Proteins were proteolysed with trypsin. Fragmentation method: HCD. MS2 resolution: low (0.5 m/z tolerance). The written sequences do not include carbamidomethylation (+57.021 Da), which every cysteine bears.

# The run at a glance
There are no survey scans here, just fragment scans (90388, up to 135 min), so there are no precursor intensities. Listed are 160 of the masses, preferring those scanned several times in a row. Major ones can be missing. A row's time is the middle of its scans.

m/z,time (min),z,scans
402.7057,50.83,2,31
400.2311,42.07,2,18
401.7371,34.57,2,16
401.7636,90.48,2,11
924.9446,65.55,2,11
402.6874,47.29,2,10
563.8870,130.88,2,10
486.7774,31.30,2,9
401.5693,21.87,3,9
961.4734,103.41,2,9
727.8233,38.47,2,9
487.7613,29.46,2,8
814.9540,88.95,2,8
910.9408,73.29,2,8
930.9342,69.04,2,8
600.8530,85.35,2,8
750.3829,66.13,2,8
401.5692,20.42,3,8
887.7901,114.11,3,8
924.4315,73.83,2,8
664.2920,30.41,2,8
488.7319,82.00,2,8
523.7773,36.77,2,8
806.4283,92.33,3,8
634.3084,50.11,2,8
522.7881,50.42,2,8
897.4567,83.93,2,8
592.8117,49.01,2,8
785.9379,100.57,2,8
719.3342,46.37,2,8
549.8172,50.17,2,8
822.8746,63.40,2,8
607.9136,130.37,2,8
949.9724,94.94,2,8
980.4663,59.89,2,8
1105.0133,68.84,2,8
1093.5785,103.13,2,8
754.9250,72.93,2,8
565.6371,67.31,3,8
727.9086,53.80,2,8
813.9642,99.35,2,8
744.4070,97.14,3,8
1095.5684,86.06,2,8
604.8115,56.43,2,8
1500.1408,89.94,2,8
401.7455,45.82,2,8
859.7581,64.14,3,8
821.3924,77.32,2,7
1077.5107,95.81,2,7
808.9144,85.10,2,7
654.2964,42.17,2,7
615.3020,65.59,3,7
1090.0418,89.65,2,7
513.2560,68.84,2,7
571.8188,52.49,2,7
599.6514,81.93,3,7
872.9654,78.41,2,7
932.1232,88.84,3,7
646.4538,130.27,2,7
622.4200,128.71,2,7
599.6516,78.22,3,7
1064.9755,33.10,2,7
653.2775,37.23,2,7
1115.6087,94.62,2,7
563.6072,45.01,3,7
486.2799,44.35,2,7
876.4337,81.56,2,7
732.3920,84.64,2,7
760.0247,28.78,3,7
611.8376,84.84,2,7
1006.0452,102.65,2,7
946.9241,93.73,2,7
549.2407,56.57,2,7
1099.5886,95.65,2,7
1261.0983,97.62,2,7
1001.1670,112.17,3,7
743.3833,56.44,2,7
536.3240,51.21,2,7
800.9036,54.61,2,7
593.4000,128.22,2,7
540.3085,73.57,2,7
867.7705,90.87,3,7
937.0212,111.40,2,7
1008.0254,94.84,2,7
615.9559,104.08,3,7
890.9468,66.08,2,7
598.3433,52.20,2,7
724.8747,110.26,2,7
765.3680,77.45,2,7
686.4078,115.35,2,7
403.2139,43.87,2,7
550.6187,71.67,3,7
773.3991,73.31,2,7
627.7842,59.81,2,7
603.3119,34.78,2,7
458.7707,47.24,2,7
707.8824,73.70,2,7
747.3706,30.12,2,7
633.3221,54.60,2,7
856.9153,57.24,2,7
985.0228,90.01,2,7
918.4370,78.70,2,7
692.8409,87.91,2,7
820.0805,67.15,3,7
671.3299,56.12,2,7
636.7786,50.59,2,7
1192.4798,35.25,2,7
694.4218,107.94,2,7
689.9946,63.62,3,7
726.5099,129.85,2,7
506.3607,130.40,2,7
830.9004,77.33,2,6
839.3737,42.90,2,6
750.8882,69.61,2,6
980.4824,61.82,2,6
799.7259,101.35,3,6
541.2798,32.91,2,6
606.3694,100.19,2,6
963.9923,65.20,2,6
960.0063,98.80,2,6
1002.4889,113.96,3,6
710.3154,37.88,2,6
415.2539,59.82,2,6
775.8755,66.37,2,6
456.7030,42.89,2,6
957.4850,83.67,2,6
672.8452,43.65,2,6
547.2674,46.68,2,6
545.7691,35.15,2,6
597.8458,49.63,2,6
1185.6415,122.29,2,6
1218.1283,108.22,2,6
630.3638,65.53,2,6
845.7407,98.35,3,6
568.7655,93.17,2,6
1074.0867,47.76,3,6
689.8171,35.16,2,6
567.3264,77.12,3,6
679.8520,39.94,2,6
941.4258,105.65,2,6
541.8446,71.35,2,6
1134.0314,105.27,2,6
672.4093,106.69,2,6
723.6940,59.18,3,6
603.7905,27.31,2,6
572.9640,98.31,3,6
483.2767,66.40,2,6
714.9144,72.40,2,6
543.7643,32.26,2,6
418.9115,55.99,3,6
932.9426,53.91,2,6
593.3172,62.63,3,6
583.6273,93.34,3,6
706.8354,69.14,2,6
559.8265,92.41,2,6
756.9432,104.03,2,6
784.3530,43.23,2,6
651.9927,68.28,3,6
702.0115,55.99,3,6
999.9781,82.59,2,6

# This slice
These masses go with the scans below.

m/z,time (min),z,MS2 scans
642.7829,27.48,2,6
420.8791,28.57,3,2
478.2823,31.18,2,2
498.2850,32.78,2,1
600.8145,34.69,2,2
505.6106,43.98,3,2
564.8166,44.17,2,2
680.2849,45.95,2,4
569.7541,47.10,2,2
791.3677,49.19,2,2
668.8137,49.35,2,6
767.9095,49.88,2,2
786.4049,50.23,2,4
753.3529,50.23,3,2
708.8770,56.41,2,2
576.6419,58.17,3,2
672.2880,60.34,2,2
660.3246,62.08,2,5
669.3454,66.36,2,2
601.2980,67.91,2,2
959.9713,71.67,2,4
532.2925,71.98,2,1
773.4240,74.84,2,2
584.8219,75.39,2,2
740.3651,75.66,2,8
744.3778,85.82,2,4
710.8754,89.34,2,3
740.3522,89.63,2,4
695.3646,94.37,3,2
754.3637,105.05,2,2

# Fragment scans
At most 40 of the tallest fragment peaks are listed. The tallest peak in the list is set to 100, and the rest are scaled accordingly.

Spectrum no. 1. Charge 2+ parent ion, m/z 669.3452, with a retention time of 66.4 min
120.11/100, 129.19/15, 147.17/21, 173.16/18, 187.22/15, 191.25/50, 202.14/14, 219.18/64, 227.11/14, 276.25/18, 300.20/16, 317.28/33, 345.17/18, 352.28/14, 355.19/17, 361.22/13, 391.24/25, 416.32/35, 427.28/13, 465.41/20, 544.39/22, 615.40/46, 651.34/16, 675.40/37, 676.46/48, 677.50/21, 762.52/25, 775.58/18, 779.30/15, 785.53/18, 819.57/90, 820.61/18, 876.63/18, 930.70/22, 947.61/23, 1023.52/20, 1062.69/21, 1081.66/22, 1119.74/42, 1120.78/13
Possible identities:
1) FAGDQGFAQVGIK 99%
Fragment assignments:
| m/z | ion |
|---|---|
| 147.17 | y1 |
| 317.28 | y3 |
| 416.32 | y4 |
| 544.39 | y5 |
| 615.40 | y6 |
| 762.52 | y7 |
| 819.57 | y8 |
| 947.61 | y9 |
| 1062.69 | y10 |
| 1119.74 | y11 |
| 219.18 | b2 |
| 276.25 | b3 |
| 391.24 | b4 |
| 129.19 | y1-H2O |
| 202.14 | b2-NH3 |
| 191.25 | a2 |
| 820.61 | y8 M+1 |
| 1120.78 | y11 M+1 |

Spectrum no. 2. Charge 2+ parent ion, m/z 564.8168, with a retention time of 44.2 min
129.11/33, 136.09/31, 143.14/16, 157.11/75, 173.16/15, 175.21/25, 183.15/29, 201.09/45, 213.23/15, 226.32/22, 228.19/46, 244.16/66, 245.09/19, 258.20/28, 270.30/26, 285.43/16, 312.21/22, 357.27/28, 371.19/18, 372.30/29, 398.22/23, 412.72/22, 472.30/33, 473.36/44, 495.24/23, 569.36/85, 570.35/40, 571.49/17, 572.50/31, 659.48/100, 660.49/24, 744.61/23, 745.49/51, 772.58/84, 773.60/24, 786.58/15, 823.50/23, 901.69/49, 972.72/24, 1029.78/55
Possible identities:
1) VGAELSVTGAPK 99%
Fragment assignments:
| m/z | ion |
|---|---|
| 244.16 | y2 |
| 372.30 | y4 |
| 473.36 | y5 |
| 572.50 | y6 |
| 659.48 | y7 |
| 772.58 | y8 |
| 901.69 | y9 |
| 972.72 | y10 |
| 1029.78 | y11 |
| 157.11 | b2 |
| 228.19 | b3 |
| 357.27 | b4 |
| 226.32 | y2-H2O |
| 129.11 | a2 |
| 786.58 | a9 |
| 660.49 | y7 M+1 |
| 773.60 | y8 M+1 |

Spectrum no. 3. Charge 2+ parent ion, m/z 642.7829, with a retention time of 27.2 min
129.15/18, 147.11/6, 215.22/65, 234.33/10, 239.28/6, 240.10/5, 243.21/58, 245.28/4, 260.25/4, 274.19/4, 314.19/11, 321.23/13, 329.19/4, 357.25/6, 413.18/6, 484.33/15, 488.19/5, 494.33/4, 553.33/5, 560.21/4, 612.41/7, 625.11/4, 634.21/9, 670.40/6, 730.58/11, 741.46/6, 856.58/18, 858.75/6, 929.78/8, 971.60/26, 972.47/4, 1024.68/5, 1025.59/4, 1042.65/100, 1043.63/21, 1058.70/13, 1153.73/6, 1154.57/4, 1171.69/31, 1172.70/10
Possible identities:
1) IEADDEQYSSK 99%
Fragment assignments:
| m/z | ion |
|---|---|
| 147.11 | y1 |
| 234.33 | y2 |
| 321.23 | y3 |
| 484.33 | y4 |
| 612.41 | y5 |
| 741.46 | y6 |
| 856.58 | y7 |
| 971.60 | y8 |
| 1042.65 | y9 |
| 1171.69 | y10 |
| 243.21 | b2 |
| 314.19 | b3 |
| 129.15 | y1-H2O |
| 1024.68 | y9-H2O |
| 1153.73 | y10-H2O |
| 215.22 | a2 |
| 634.21 | precursor-H2O^2 |
| 972.47 | y8 M+1 |
| 1043.63 | y9 M+1 |
| 1172.70 | y10 M+1 |

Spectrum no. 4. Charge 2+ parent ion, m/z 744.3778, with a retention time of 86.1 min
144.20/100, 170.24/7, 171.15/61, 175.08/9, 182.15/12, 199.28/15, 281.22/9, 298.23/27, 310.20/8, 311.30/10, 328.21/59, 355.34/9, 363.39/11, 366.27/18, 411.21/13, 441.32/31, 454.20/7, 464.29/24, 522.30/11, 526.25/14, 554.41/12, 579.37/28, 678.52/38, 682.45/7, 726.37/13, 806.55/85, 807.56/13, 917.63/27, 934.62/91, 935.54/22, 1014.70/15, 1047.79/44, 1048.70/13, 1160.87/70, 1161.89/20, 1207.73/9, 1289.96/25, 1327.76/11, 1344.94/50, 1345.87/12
Possible identities:
1) AIS[Phospho]ARLNQLHER 50%
2) another sequence or form 50%
Fragment assignments:
| m/z | ion |
|---|---|
| 441.32 | y3 |
| 554.41 | y4 |
| 682.45 | y5 |
| 579.37 | b5 |
| 806.55 | b7 |
| 934.62 | b8 |
| 1047.79 | b9 |
| 917.63 | b8-NH3 |
| 807.56 | b7 M+1 |
| 935.54 | b8 M+1 |

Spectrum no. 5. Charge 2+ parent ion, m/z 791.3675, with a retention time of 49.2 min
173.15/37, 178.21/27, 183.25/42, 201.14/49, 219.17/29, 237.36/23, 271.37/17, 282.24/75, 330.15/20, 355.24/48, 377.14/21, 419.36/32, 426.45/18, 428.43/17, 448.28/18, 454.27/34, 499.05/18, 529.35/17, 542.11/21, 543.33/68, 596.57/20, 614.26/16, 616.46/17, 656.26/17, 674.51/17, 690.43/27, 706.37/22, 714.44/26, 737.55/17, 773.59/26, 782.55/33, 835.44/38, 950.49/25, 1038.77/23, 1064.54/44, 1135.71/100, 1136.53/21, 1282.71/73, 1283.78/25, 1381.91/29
Possible identities:
1) VTVFANDEEEATEK 99%
Fragment assignments:
| m/z | ion |
|---|---|
| 377.14 | y3 |
| 448.28 | y4 |
| 706.37 | y6 |
| 835.44 | y7 |
| 950.49 | y8 |
| 1064.54 | y9 |
| 1135.71 | y10 |
| 1282.71 | y11 |
| 1381.91 | y12 |
| 201.14 | b2 |
| 183.25 | b2-H2O |
| 282.24 | b3-H2O |
| 614.26 | b6-H2O |
| 173.15 | a2 |
| 419.36 | a4 |
| 782.55 | precursor-H2O^2 |
| 1136.53 | y10 M+1 |
| 1283.78 | y11 M+1 |

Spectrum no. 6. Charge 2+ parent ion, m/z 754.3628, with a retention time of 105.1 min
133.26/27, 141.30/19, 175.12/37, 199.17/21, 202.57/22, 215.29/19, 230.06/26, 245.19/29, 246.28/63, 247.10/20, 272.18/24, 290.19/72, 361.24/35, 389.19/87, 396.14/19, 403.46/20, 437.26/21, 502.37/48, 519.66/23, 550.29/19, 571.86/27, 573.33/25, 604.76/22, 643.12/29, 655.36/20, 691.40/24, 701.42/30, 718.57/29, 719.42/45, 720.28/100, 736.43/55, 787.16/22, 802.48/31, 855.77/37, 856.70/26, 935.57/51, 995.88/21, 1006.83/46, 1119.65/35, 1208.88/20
Possible identities:
1) [Formyl]-FNVLASQPADFDR 85%
2) another sequence or form 15%
Fragment assignments:
| m/z | ion |
|---|---|
| 175.12 | y1 |
| 437.26 | y3 |
| 720.28 | y6 |
| 935.57 | y8 |
| 1119.65 | y10 |
| 389.19 | b3 |
| 502.37 | b4 |
| 573.33 | b5 |
| 361.24 | a3 |
| 272.18 | b2-H2O or y2-H2O |
| 290.19 | y2 or b2 |

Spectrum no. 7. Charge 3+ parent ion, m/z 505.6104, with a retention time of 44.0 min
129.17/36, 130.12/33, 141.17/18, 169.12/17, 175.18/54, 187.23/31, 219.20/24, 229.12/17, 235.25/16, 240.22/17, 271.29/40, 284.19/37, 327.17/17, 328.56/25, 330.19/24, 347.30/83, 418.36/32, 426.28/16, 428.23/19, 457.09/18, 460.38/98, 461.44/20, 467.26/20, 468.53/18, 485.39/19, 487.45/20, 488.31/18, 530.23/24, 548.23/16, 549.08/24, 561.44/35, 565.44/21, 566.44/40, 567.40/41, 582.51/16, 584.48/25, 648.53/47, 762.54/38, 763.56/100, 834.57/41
Possible identities:
1) QKIDVPADSTITAR 99%
Fragment assignments:
| m/z | ion |
|---|---|
| 175.18 | y1 |
| 347.30 | y3 |
| 460.38 | y4 |
| 561.44 | y5 |
| 648.53 | y6 |
| 763.56 | y7 |
| 834.57 | y8 |
| 129.17 | b2^2 |
| 485.39 | b4 |
| 584.48 | b5 |
| 330.19 | y3-NH3 |
| 240.22 | b2-NH3 |
| 566.44 | b5-H2O |
| 567.40 | b5-NH3 |
| 461.44 | y4 M+1 |

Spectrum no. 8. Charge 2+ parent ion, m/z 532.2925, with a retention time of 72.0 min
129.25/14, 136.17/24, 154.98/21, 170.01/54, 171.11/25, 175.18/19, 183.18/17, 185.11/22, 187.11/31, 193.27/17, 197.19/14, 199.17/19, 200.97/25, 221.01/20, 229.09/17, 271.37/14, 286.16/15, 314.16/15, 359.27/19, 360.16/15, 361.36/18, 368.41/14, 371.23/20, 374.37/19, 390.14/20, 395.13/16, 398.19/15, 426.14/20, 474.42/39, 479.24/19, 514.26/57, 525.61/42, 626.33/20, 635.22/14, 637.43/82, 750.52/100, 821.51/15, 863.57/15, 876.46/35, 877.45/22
Possible identities:
1) EAILYDALR 99%
Fragment assignments:
| m/z | ion |
|---|---|
| 175.18 | y1 |
| 359.27 | y3 |
| 474.42 | y4 |
| 637.43 | y5 |
| 750.52 | y6 |
| 863.57 | y7 |
| 314.16 | b3 |
| 183.18 | b2-H2O |
| 286.16 | a3 |
| 136.17 | imm. Y |

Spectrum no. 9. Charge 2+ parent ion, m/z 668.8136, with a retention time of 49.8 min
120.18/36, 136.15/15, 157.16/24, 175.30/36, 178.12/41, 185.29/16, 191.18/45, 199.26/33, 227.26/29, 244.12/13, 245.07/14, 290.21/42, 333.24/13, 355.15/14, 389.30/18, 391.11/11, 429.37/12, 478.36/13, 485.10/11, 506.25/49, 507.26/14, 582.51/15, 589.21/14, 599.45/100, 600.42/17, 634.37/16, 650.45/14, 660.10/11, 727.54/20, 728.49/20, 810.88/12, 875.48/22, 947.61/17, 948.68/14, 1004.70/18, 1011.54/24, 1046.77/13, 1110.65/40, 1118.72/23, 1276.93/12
Possible identities:
1) AFNEM[Oxidation]Q[Deamidated]PIVDR 98%
Fragment assignments:
| m/z | ion |
|---|---|
| 175.30 | y1 |
| 290.21 | y2 |
| 389.30 | y3 |
| 599.45 | y5 |
| 728.49 | y6 |
| 875.48 | y7 |
| 1004.70 | y8 |
| 1118.72 | y9 |
| 333.24 | b3 |
| 157.16 | y1-H2O |
| 582.51 | y5-NH3 |
| 429.37 | y7-H2O^2 |
| 191.18 | a2 |
| 660.10 | precursor-H2O^2 |
| 120.18 | imm. F |
| 600.42 | y5 M+1 |

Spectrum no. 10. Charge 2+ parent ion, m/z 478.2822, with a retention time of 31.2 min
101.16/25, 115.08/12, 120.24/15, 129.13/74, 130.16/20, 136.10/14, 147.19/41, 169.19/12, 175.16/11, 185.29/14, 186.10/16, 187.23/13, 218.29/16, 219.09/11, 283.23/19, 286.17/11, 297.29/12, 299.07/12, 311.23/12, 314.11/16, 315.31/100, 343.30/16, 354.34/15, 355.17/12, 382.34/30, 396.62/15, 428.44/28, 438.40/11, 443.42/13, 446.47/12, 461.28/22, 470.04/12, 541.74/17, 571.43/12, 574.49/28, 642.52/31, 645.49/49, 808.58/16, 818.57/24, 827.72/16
Possible identities:
1) AGGQTIIPAK 99%
Fragment assignments:
| m/z | ion |
|---|---|
| 147.19 | y1 |
| 218.29 | y2 |
| 315.31 | y3 |
| 428.44 | y4 |
| 642.52 | y6 |
| 827.72 | y8 |
| 129.13 | b2 |
| 186.10 | b3 |
| 314.11 | b4 |
| 101.16 | a2 |
| 286.17 | a4 |
| 297.29 | b4-NH3 or y3-H2O |

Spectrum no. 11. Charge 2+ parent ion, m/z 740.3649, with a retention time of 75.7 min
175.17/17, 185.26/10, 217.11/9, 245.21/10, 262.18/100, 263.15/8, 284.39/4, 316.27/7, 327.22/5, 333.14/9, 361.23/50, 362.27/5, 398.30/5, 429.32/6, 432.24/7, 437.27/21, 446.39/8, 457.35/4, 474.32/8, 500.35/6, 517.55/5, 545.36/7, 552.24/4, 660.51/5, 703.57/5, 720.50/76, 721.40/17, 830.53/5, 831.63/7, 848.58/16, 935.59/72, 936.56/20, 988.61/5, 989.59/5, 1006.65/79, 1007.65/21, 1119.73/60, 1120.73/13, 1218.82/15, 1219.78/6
Against scan 6, the neutral mass is about 28.00 Da lighter. Shared peaks include that scan's y1, y3, y6, y8 and y10. Shifted by that mass: scan 6's b3 to 361.23, b4 to 474.32, b5 to 545.36.
Possible identities:
1) FNVLASQPADFDR 99%
Fragment assignments:
| m/z | ion |
|---|---|
| 175.17 | y1 |
| 437.27 | y3 |
| 552.24 | y4 |
| 720.50 | y6 |
| 848.58 | y7 |
| 935.59 | y8 |
| 1006.65 | y9 |
| 1119.73 | y10 |
| 1218.82 | y11 |
| 262.18 | b2 |
| 361.23 | b3 |
| 474.32 | b4 |
| 545.36 | b5 |
| 703.57 | y6-NH3 |
| 830.53 | y7-H2O |
| 831.63 | y7-NH3 |
| 988.61 | y9-H2O |
| 245.21 | b2-NH3 |
| 457.35 | b4-NH3 |
| 333.14 | a3 |
| 446.39 | a4 |
| 517.55 | a5 |
| 362.27 | b3 M+1 |
| 721.40 | y6 M+1 |
| 936.56 | y8 M+1 |
| 1007.65 | y9 M+1 |
| 1120.73 | y10 M+1 |
| 1219.78 | y11 M+1 |

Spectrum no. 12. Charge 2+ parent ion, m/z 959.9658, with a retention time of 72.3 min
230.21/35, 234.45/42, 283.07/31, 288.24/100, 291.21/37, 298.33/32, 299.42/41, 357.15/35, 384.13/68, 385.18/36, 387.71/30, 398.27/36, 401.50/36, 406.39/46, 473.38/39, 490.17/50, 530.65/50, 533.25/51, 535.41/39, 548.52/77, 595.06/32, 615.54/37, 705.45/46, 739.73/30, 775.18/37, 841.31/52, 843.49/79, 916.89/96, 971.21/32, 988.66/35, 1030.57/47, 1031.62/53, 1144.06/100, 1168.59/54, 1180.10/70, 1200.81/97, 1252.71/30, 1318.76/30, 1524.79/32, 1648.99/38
Possible identities:
1) AIM[Oxidation]ASDLGLNPNSAGSDIR selected as M+1 20%
2) AIM[Oxidation]ASDLGLN[Deamidated]PNSAGSDIR 5%
3) another sequence or form 75%
Fragment assignments, assuming the first:
| m/z | ion |
|---|---|
| 288.24 | y2 |
| 705.45 | y7 |
| 1030.57 | y10 |
| 1200.81 | y12 |
| 490.17 | b5 or y4 |

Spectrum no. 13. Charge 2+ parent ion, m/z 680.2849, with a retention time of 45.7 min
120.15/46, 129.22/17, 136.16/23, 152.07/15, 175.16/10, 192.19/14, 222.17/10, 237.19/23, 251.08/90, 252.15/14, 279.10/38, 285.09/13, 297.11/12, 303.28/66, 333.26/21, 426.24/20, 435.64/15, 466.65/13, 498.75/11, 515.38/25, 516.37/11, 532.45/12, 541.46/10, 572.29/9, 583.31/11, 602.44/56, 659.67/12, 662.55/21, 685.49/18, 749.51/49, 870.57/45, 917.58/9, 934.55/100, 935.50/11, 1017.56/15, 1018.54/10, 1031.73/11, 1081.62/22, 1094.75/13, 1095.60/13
Possible identities:
1) DYFGQM[Oxidation]SPDQR 99%
Fragment assignments:
| m/z | ion |
|---|---|
| 175.16 | y1 |
| 303.28 | y2 |
| 515.38 | y4 |
| 602.44 | y5 |
| 749.51 | y6 |
| 934.55 | y8 |
| 1081.62 | y9 |
| 541.46 | y9^2 |
| 279.10 | b2 |
| 426.24 | b3 |
| 917.58 | y8-NH3 |
| 251.08 | a2 |
| 120.15 | imm. F |
| 136.16 | imm. Y |
| 516.37 | y4 M+1 |
| 935.50 | y8 M+1 |

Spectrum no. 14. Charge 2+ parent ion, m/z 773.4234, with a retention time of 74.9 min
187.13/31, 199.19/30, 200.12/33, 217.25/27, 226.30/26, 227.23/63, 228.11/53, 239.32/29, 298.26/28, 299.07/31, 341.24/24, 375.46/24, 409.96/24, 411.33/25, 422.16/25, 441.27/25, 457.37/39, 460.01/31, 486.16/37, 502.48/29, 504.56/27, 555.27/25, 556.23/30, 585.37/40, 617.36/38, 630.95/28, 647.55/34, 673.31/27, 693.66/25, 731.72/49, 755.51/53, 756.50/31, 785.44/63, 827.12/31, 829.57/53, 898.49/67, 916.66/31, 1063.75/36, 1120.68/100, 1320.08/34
Possible identities:
1) LLAQGFSNQDIALR 90%
Fragment assignments:
| m/z | ion |
|---|---|
| 829.57 | y7 |
| 916.66 | y8 |
| 1063.75 | y9 |
| 1120.68 | y10 |
| 1320.08 | y12 |
| 227.23 | b2 |
| 298.26 | b3 |
| 341.24 | y3-H2O |
| 199.19 | a2 |

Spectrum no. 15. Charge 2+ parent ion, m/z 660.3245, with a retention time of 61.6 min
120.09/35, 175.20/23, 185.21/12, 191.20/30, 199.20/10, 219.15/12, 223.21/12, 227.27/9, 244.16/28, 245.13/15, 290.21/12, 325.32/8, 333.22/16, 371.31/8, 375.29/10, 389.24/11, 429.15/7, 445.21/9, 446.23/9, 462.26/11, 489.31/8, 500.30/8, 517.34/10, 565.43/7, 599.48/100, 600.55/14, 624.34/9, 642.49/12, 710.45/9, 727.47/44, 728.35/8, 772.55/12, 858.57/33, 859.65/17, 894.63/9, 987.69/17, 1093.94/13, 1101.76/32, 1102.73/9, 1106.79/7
Compared with scan 9, this peptide measures about 16.98 Da lighter. The peaks in common include scan 9's b3, y1, y2, y3 and y5. Moved by the same mass: scan 9's y7 to 858.57, y8 to 987.69, y9 to 1101.76.
Possible identities:
1) AFNEMQPIVDR 99%
Fragment assignments:
| m/z | ion |
|---|---|
| 175.20 | y1 |
| 290.21 | y2 |
| 389.24 | y3 |
| 599.48 | y5 |
| 727.47 | y6 |
| 858.57 | y7 |
| 987.69 | y8 |
| 1101.76 | y9 |
| 219.15 | b2 |
| 333.22 | b3 |
| 462.26 | b4 |
| 371.31 | y3-H2O |
| 710.45 | y6-NH3 |
| 445.21 | b4-NH3 |
| 191.20 | a2 |
| 565.43 | a5 |
| 120.09 | imm. F |
| 600.55 | y5 M+1 |
| 728.35 | y6 M+1 |
| 859.65 | y7 M+1 |
| 1102.73 | y9 M+1 |

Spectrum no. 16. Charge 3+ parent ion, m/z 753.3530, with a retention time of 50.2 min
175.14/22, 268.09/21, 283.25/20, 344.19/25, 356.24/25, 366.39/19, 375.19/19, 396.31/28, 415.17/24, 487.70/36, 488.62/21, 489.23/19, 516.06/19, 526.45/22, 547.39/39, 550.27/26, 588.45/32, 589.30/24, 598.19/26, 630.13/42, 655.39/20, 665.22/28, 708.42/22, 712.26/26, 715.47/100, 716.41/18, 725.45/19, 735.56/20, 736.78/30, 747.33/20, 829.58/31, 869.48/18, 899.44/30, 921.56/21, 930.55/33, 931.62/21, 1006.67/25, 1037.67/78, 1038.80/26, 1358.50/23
Possible identities:
1) SIVIHADADDYQTNPAGNSGGR 90%
Fragment assignments:
| m/z | ion |
|---|---|
| 175.14 | y1 |
| 547.39 | y6 |
| 715.47 | y8 |
| 829.58 | y9 |
| 930.55 | y10 |
| 550.27 | b5 |
| 736.78 | b7 |
| 1037.67 | b10 |
| 665.22 | b12^2 |
| 716.41 | y8 M+1 |
| 931.62 | y10 M+1 |
| 1038.80 | b10 M+1 |

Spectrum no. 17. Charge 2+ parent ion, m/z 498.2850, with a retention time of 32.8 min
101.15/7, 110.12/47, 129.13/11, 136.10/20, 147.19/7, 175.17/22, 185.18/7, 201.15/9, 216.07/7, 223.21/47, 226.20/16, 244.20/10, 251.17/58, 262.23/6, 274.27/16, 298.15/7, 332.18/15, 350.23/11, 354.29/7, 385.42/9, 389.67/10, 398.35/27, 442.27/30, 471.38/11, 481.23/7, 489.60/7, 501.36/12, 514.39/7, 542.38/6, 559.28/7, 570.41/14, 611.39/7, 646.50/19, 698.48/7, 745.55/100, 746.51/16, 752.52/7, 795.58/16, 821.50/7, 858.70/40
Possible identities:
1) HLVSGVEVR 99%
Fragment assignments:
| m/z | ion |
|---|---|
| 175.17 | y1 |
| 274.27 | y2 |
| 559.28 | y5 |
| 646.50 | y6 |
| 745.55 | y7 |
| 858.70 | y8 |
| 251.17 | b2 |
| 350.23 | b3 |
| 821.50 | b8 |
| 385.42 | y3-H2O |
| 542.38 | y5-NH3 |
| 332.18 | b3-H2O |
| 223.21 | a2 |
| 489.60 | precursor-H2O^2 |
| 746.51 | y7 M+1 |

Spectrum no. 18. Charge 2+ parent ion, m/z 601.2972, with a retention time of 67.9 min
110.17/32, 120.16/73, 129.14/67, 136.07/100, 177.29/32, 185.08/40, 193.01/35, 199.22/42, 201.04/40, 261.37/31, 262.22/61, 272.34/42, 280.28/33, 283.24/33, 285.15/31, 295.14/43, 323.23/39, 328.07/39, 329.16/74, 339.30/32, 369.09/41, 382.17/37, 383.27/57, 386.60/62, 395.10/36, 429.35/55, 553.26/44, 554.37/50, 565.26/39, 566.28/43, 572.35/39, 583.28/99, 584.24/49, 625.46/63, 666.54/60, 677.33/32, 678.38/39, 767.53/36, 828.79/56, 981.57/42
Possible identities: unassigned

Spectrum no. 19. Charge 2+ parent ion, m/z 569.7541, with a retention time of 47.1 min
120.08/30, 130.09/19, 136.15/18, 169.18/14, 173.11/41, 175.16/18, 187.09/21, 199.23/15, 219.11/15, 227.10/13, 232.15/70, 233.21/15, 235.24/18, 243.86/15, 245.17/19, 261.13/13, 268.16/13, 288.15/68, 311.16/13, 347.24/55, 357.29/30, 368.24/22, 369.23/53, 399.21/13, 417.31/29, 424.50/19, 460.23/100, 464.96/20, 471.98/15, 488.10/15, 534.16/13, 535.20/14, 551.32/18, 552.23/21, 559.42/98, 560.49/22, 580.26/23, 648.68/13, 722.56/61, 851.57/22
Possible identities:
1) DGDEYVIN[Deamidated]GR 98%
Fragment assignments:
| m/z | ion |
|---|---|
| 175.16 | y1 |
| 232.15 | y2 |
| 347.24 | y3 |
| 460.23 | y4 |
| 559.42 | y5 |
| 722.56 | y6 |
| 851.57 | y7 |
| 173.11 | b2 |
| 288.15 | b3 |
| 580.26 | b5 |
| 399.21 | b4-H2O |
| 552.23 | a5 |
| 417.31 | b4 or y7-H2O^2 |
| 136.15 | imm. Y |
| 560.49 | y5 M+1 |

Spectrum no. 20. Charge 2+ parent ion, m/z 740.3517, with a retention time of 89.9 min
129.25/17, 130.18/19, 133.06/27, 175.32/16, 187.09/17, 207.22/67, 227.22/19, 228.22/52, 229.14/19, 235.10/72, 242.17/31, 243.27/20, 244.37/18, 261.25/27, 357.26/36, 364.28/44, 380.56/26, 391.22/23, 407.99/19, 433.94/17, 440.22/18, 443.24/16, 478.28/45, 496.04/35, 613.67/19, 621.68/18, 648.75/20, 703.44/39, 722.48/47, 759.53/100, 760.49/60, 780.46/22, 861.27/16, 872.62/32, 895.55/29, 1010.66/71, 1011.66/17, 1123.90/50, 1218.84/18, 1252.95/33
Possible identities:
1) LNELDDLFESER 99%
Fragment assignments:
| m/z | ion |
|---|---|
| 175.32 | y1 |
| 391.22 | y3 |
| 780.46 | y6 |
| 895.55 | y7 |
| 1010.66 | y8 |
| 1123.90 | y9 |
| 1252.95 | y10 |
| 228.22 | b2 |
| 357.26 | b3 |
| 1011.66 | y8 M+1 |

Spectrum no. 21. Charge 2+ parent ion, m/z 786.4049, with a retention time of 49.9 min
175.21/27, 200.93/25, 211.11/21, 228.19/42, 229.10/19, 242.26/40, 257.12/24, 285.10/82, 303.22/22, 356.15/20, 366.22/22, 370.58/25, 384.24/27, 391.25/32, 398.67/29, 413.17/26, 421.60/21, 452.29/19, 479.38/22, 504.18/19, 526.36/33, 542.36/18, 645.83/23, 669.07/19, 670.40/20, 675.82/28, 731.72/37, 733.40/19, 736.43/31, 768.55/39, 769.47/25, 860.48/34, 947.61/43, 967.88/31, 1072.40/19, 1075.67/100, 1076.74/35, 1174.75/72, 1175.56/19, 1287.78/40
Possible identities:
1) GVQIVQSEGVAAEER 99%
Fragment assignments:
| m/z | ion |
|---|---|
| 175.21 | y1 |
| 504.18 | y4 |
| 731.72 | y7 |
| 366.22 | y7^2 |
| 860.48 | y8 |
| 947.61 | y9 |
| 1075.67 | y10 |
| 1174.75 | y11 |
| 1287.78 | y12 |
| 285.10 | b3 |
| 398.67 | b4 |
| 479.38 | b5-H2O |
| 257.12 | a3 |
| 370.58 | a4 |
| 1076.74 | y10 M+1 |
| 1175.56 | y11 M+1 |

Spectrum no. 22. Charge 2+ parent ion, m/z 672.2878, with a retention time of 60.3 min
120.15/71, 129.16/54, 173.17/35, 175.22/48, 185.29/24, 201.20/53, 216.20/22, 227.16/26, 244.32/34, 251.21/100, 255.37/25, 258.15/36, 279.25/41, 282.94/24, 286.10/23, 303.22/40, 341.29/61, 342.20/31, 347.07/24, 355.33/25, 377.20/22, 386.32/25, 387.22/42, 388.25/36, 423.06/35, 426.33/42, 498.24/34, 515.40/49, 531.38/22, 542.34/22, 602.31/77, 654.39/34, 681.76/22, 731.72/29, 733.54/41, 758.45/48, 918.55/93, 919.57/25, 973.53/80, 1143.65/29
Compared with scan 13, the neutral mass is about 15.99 Da lighter. Recurring here: scan 13's b2, b3, y1, y2, y4 and y5. Moved by the same mass: scan 13's y6 to 733.54, y8 to 918.55.
Possible identities:
1) DYFGQMSPDQR 99%
Fragment assignments:
| m/z | ion |
|---|---|
| 175.22 | y1 |
| 303.22 | y2 |
| 515.40 | y4 |
| 602.31 | y5 |
| 733.54 | y6 |
| 918.55 | y8 |
| 279.25 | b2 |
| 426.33 | b3 |
| 251.21 | a2 |
| 120.15 | imm. F |
| 919.57 | y8 M+1 |

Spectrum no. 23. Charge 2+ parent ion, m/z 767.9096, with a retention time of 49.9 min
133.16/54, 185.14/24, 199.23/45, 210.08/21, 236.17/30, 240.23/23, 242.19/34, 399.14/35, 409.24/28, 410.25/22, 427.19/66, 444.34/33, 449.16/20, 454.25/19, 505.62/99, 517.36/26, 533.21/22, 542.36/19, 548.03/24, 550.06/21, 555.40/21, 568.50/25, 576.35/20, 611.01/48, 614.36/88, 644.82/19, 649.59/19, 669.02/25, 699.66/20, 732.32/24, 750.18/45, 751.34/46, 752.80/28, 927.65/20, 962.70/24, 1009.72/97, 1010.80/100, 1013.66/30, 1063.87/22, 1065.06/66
Possible identities:
1) [Gln->pyro-Glu]-QESVVPAVKPGESPK 90%
Fragment assignments:
| m/z | ion |
|---|---|
| 517.36 | y5 |
| 614.36 | y6 |
| 1009.72 | y10 |
| 505.62 | y10^2 |
| 427.19 | b4 |
| 409.24 | b4-H2O |

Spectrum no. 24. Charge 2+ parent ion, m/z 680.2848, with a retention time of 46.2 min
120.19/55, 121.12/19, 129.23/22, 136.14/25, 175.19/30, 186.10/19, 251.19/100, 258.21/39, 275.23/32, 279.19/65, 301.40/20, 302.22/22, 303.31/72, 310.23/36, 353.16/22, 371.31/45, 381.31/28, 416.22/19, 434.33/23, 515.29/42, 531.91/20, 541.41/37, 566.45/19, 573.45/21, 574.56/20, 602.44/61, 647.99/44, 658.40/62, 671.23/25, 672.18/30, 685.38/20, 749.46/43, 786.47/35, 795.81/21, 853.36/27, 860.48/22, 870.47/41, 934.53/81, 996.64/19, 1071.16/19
The same precursor as scan 13. The peaks in common include scan 13's b2, y1, y2, y4, y5, y6, y8 and y9^2.
Possible identities:
1) DYFGQM[Oxidation]SPDQR 99%
Fragment assignments:
| m/z | ion |
|---|---|
| 175.19 | y1 |
| 303.31 | y2 |
| 515.29 | y4 |
| 602.44 | y5 |
| 749.46 | y6 |
| 934.53 | y8 |
| 541.41 | y9^2 |
| 279.19 | b2 |
| 860.48 | y7-NH3 |
| 251.19 | a2 |
| 671.23 | precursor-H2O^2 |
| 120.19 | imm. F |
| 136.14 | imm. Y |

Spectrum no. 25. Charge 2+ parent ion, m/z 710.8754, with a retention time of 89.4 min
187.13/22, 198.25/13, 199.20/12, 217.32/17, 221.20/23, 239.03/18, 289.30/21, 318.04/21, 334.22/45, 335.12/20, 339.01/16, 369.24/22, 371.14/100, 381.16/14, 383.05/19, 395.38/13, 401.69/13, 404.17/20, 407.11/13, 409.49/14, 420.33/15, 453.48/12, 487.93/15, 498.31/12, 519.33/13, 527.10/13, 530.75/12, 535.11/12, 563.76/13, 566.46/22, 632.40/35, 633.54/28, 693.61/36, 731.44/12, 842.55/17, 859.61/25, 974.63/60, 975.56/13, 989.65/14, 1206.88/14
Possible identities:
1) YGLIDQVIDQTR 99%
Fragment assignments:
| m/z | ion |
|---|---|
| 404.17 | y3 |
| 519.33 | y4 |
| 632.40 | y5 |
| 731.44 | y6 |
| 859.61 | y7 |
| 974.63 | y8 |
| 487.93 | y8^2 |
| 221.20 | b2 |
| 334.22 | b3 |
| 842.55 | y7-NH3 |
| 989.65 | a9 |
| 975.56 | y8 M+1 |

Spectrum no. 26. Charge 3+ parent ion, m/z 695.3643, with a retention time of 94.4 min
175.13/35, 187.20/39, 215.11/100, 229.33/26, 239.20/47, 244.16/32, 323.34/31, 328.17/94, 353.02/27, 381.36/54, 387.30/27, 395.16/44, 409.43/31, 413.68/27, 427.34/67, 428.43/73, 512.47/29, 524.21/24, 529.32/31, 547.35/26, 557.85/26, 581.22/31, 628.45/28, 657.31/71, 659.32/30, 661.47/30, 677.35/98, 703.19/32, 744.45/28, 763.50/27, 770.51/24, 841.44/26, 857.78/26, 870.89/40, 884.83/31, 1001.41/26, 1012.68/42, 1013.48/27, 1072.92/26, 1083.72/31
Possible identities:
1) DVLVSTEWAAQNLQTPGVR 99%
Fragment assignments:
| m/z | ion |
|---|---|
| 175.13 | y1 |
| 428.43 | y4 |
| 529.32 | y5 |
| 657.31 | y6 |
| 770.51 | y7 |
| 884.83 | y8 |
| 1012.68 | y9 |
| 1083.72 | y10 |
| 215.11 | b2 |
| 328.17 | b3 |
| 427.34 | b4 |
| 744.45 | b7 |
| 1001.41 | b9 |
| 512.47 | y5-NH3 |
| 187.20 | a2 |

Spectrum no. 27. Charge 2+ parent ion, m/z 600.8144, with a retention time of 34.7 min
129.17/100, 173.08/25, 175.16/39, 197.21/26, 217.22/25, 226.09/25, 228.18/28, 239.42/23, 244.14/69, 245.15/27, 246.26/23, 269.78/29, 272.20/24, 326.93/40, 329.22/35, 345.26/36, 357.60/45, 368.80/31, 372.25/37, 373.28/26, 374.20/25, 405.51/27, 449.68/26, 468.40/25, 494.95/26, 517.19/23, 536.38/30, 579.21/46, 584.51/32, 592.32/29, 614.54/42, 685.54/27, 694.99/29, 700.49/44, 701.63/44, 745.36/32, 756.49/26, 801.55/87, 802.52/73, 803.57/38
Possible identities:
1) GADGVTVGVSNPK 90%
Fragment assignments:
| m/z | ion |
|---|---|
| 700.49 | y7 |
| 801.55 | y8 |
| 129.17 | b2 |
| 244.14 | b3 |
| 756.49 | b9 |
| 226.09 | b3-H2O |
| 372.25 | a5 |

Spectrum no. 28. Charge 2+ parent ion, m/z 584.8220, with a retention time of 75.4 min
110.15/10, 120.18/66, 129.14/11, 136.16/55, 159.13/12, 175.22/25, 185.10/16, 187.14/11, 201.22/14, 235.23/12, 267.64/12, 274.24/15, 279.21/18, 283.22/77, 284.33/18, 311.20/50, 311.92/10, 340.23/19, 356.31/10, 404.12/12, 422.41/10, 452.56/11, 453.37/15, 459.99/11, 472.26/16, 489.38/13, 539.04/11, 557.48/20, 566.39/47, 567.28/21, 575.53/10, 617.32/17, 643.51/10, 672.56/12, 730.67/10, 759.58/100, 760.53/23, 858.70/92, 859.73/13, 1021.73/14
Possible identities:
1) FYVSDVALVR 99%
Fragment assignments:
| m/z | ion |
|---|---|
| 175.22 | y1 |
| 274.24 | y2 |
| 557.48 | y5 |
| 279.21 | y5^2 |
| 672.56 | y6 |
| 759.58 | y7 |
| 858.70 | y8 |
| 1021.73 | y9 |
| 311.20 | b2 |
| 283.22 | a2 |
| 136.16 | imm. Y |
| 760.53 | y7 M+1 |
| 859.73 | y8 M+1 |

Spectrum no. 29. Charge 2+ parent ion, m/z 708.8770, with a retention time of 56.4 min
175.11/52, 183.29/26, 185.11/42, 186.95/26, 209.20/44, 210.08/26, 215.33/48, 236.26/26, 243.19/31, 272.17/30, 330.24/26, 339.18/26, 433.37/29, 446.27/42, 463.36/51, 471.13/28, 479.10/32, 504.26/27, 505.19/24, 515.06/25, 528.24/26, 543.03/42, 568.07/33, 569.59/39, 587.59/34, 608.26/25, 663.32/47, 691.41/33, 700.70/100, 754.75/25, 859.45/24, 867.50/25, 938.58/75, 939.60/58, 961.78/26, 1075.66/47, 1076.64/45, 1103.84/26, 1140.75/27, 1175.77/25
Possible identities:
1) ELVHAISYTVER 99%
Fragment assignments:
| m/z | ion |
|---|---|
| 175.11 | y1 |
| 504.26 | y4 |
| 867.50 | y7 |
| 938.58 | y8 |
| 1075.66 | y9 |
| 243.19 | b2 |
| 479.10 | b4 |
| 663.32 | b6 |
| 215.33 | a2 |
| 700.70 | precursor-NH3^2 |

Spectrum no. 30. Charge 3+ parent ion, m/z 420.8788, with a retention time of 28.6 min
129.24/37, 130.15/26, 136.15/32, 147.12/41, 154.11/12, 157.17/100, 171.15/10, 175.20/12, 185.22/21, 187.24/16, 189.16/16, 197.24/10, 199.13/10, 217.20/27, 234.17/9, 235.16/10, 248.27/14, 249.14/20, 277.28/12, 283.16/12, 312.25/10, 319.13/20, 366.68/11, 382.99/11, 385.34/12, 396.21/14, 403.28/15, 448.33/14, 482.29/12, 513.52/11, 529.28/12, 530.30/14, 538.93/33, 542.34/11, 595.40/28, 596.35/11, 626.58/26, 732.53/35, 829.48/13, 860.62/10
Possible identities:
1) ALSEQHFEATK 99%
Fragment assignments:
| m/z | ion |
|---|---|
| 147.12 | y1 |
| 248.27 | y2 |
| 319.13 | y3 |
| 448.33 | y4 |
| 732.53 | y6 |
| 366.68 | y6^2 |
| 860.62 | y7 |
| 538.93 | y9^2 |
| 185.22 | b2 |
| 529.28 | b5 |
| 129.24 | y1-H2O |
| 157.17 | a2 |
| 595.40 | y5 or y10^2 |

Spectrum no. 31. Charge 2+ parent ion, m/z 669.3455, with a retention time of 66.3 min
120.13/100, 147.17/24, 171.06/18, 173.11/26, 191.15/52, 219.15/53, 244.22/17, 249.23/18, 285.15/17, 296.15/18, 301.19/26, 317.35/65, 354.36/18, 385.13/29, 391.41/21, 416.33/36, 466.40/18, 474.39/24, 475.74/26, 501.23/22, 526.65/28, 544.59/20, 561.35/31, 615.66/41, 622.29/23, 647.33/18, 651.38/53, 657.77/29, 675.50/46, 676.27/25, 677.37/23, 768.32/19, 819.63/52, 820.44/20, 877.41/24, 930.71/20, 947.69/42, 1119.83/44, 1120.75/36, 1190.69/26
The same precursor as scan 1 and at about the same time. Shared peaks include scan 1's y1, y3, y4, y5, y6, y8, y9 and y11.
Possible identities:
1) FAGDQGFAQVGIK 99%
Fragment assignments:
| m/z | ion |
|---|---|
| 147.17 | y1 |
| 317.35 | y3 |
| 416.33 | y4 |
| 544.59 | y5 |
| 615.66 | y6 |
| 819.63 | y8 |
| 947.69 | y9 |
| 474.39 | y9^2 |
| 1119.83 | y11 |
| 1190.69 | y12 |
| 219.15 | b2 |
| 391.41 | b4 |
| 930.71 | y9-NH3 |
| 501.23 | b5-H2O |
| 191.15 | a2 |
| 820.44 | y8 M+1 |
| 1120.75 | y11 M+1 |

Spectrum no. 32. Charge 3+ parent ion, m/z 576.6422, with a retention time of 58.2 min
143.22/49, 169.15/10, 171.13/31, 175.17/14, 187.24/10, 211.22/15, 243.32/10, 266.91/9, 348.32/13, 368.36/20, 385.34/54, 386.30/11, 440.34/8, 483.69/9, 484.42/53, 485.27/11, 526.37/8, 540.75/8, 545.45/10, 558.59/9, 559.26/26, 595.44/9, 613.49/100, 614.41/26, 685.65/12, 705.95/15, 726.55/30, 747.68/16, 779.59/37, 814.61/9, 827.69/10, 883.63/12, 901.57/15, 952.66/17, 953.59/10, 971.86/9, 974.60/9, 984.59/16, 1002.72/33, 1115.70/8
Possible identities:
1) GLM[Oxidation]ARPDGSTIEVPIR 99%
Fragment assignments:
| m/z | ion |
|---|---|
| 175.17 | y1 |
| 385.34 | y3 |
| 484.42 | y4 |
| 613.49 | y5 |
| 726.55 | y6 |
| 827.69 | y7 |
| 705.95 | y13^2 |
| 779.59 | y14^2 |
| 171.13 | b2 |
| 545.45 | b5 |
| 814.61 | b8 |
| 901.57 | b9 |
| 1002.72 | b10 |
| 1115.70 | b11 |
| 558.59 | b11^2 |
| 368.36 | y3-NH3 |
| 595.44 | y5-H2O |
| 984.59 | b10-H2O |
| 143.22 | a2 |
| 386.30 | y3 M+1 |
| 485.27 | y4 M+1 |
| 614.41 | y5 M+1 |

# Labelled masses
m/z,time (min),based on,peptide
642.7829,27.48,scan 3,IEADDEQYSSK
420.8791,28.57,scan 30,ALSEQHFEATK
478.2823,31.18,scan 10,AGGQTIIPAK
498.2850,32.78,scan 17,HLVSGVEVR
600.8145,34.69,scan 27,GADGVTVGVSNPK
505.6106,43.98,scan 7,QKIDVPADSTITAR
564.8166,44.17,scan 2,VGAELSVTGAPK
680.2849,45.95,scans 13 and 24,DYFGQM[Oxidation]SPDQR
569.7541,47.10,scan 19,DGDEYVIN[Deamidated]GR
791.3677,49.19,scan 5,VTVFANDEEEATEK
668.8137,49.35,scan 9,AFNEM[Oxidation]Q[Deamidated]PIVDR
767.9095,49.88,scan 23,[Gln->pyro-Glu]-QESVVPAVKPGESPK
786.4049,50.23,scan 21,GVQIVQSEGVAAEER
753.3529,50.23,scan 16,SIVIHADADDYQTNPAGNSGGR
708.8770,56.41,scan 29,ELVHAISYTVER
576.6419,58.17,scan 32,GLM[Oxidation]ARPDGSTIEVPIR
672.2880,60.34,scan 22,DYFGQMSPDQR
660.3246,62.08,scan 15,AFNEMQPIVDR
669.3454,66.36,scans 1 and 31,FAGDQGFAQVGIK
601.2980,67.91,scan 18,unlabelled
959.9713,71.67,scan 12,AIM[Oxidation]ASDLGLNPNSAGSDIR selected as M+1 (only a guess)
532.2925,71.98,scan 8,EAILYDALR
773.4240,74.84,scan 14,LLAQGFSNQDIALR
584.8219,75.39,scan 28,FYVSDVALVR
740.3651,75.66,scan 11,FNVLASQPADFDR
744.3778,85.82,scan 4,AIS[Phospho]ARLNQLHER (uncertain)
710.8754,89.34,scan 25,YGLIDQVIDQTR
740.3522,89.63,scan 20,LNELDDLFESER
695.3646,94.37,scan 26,DVLVSTEWAAQNLQTPGVR
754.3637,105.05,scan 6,[Formyl]-FNVLASQPADFDR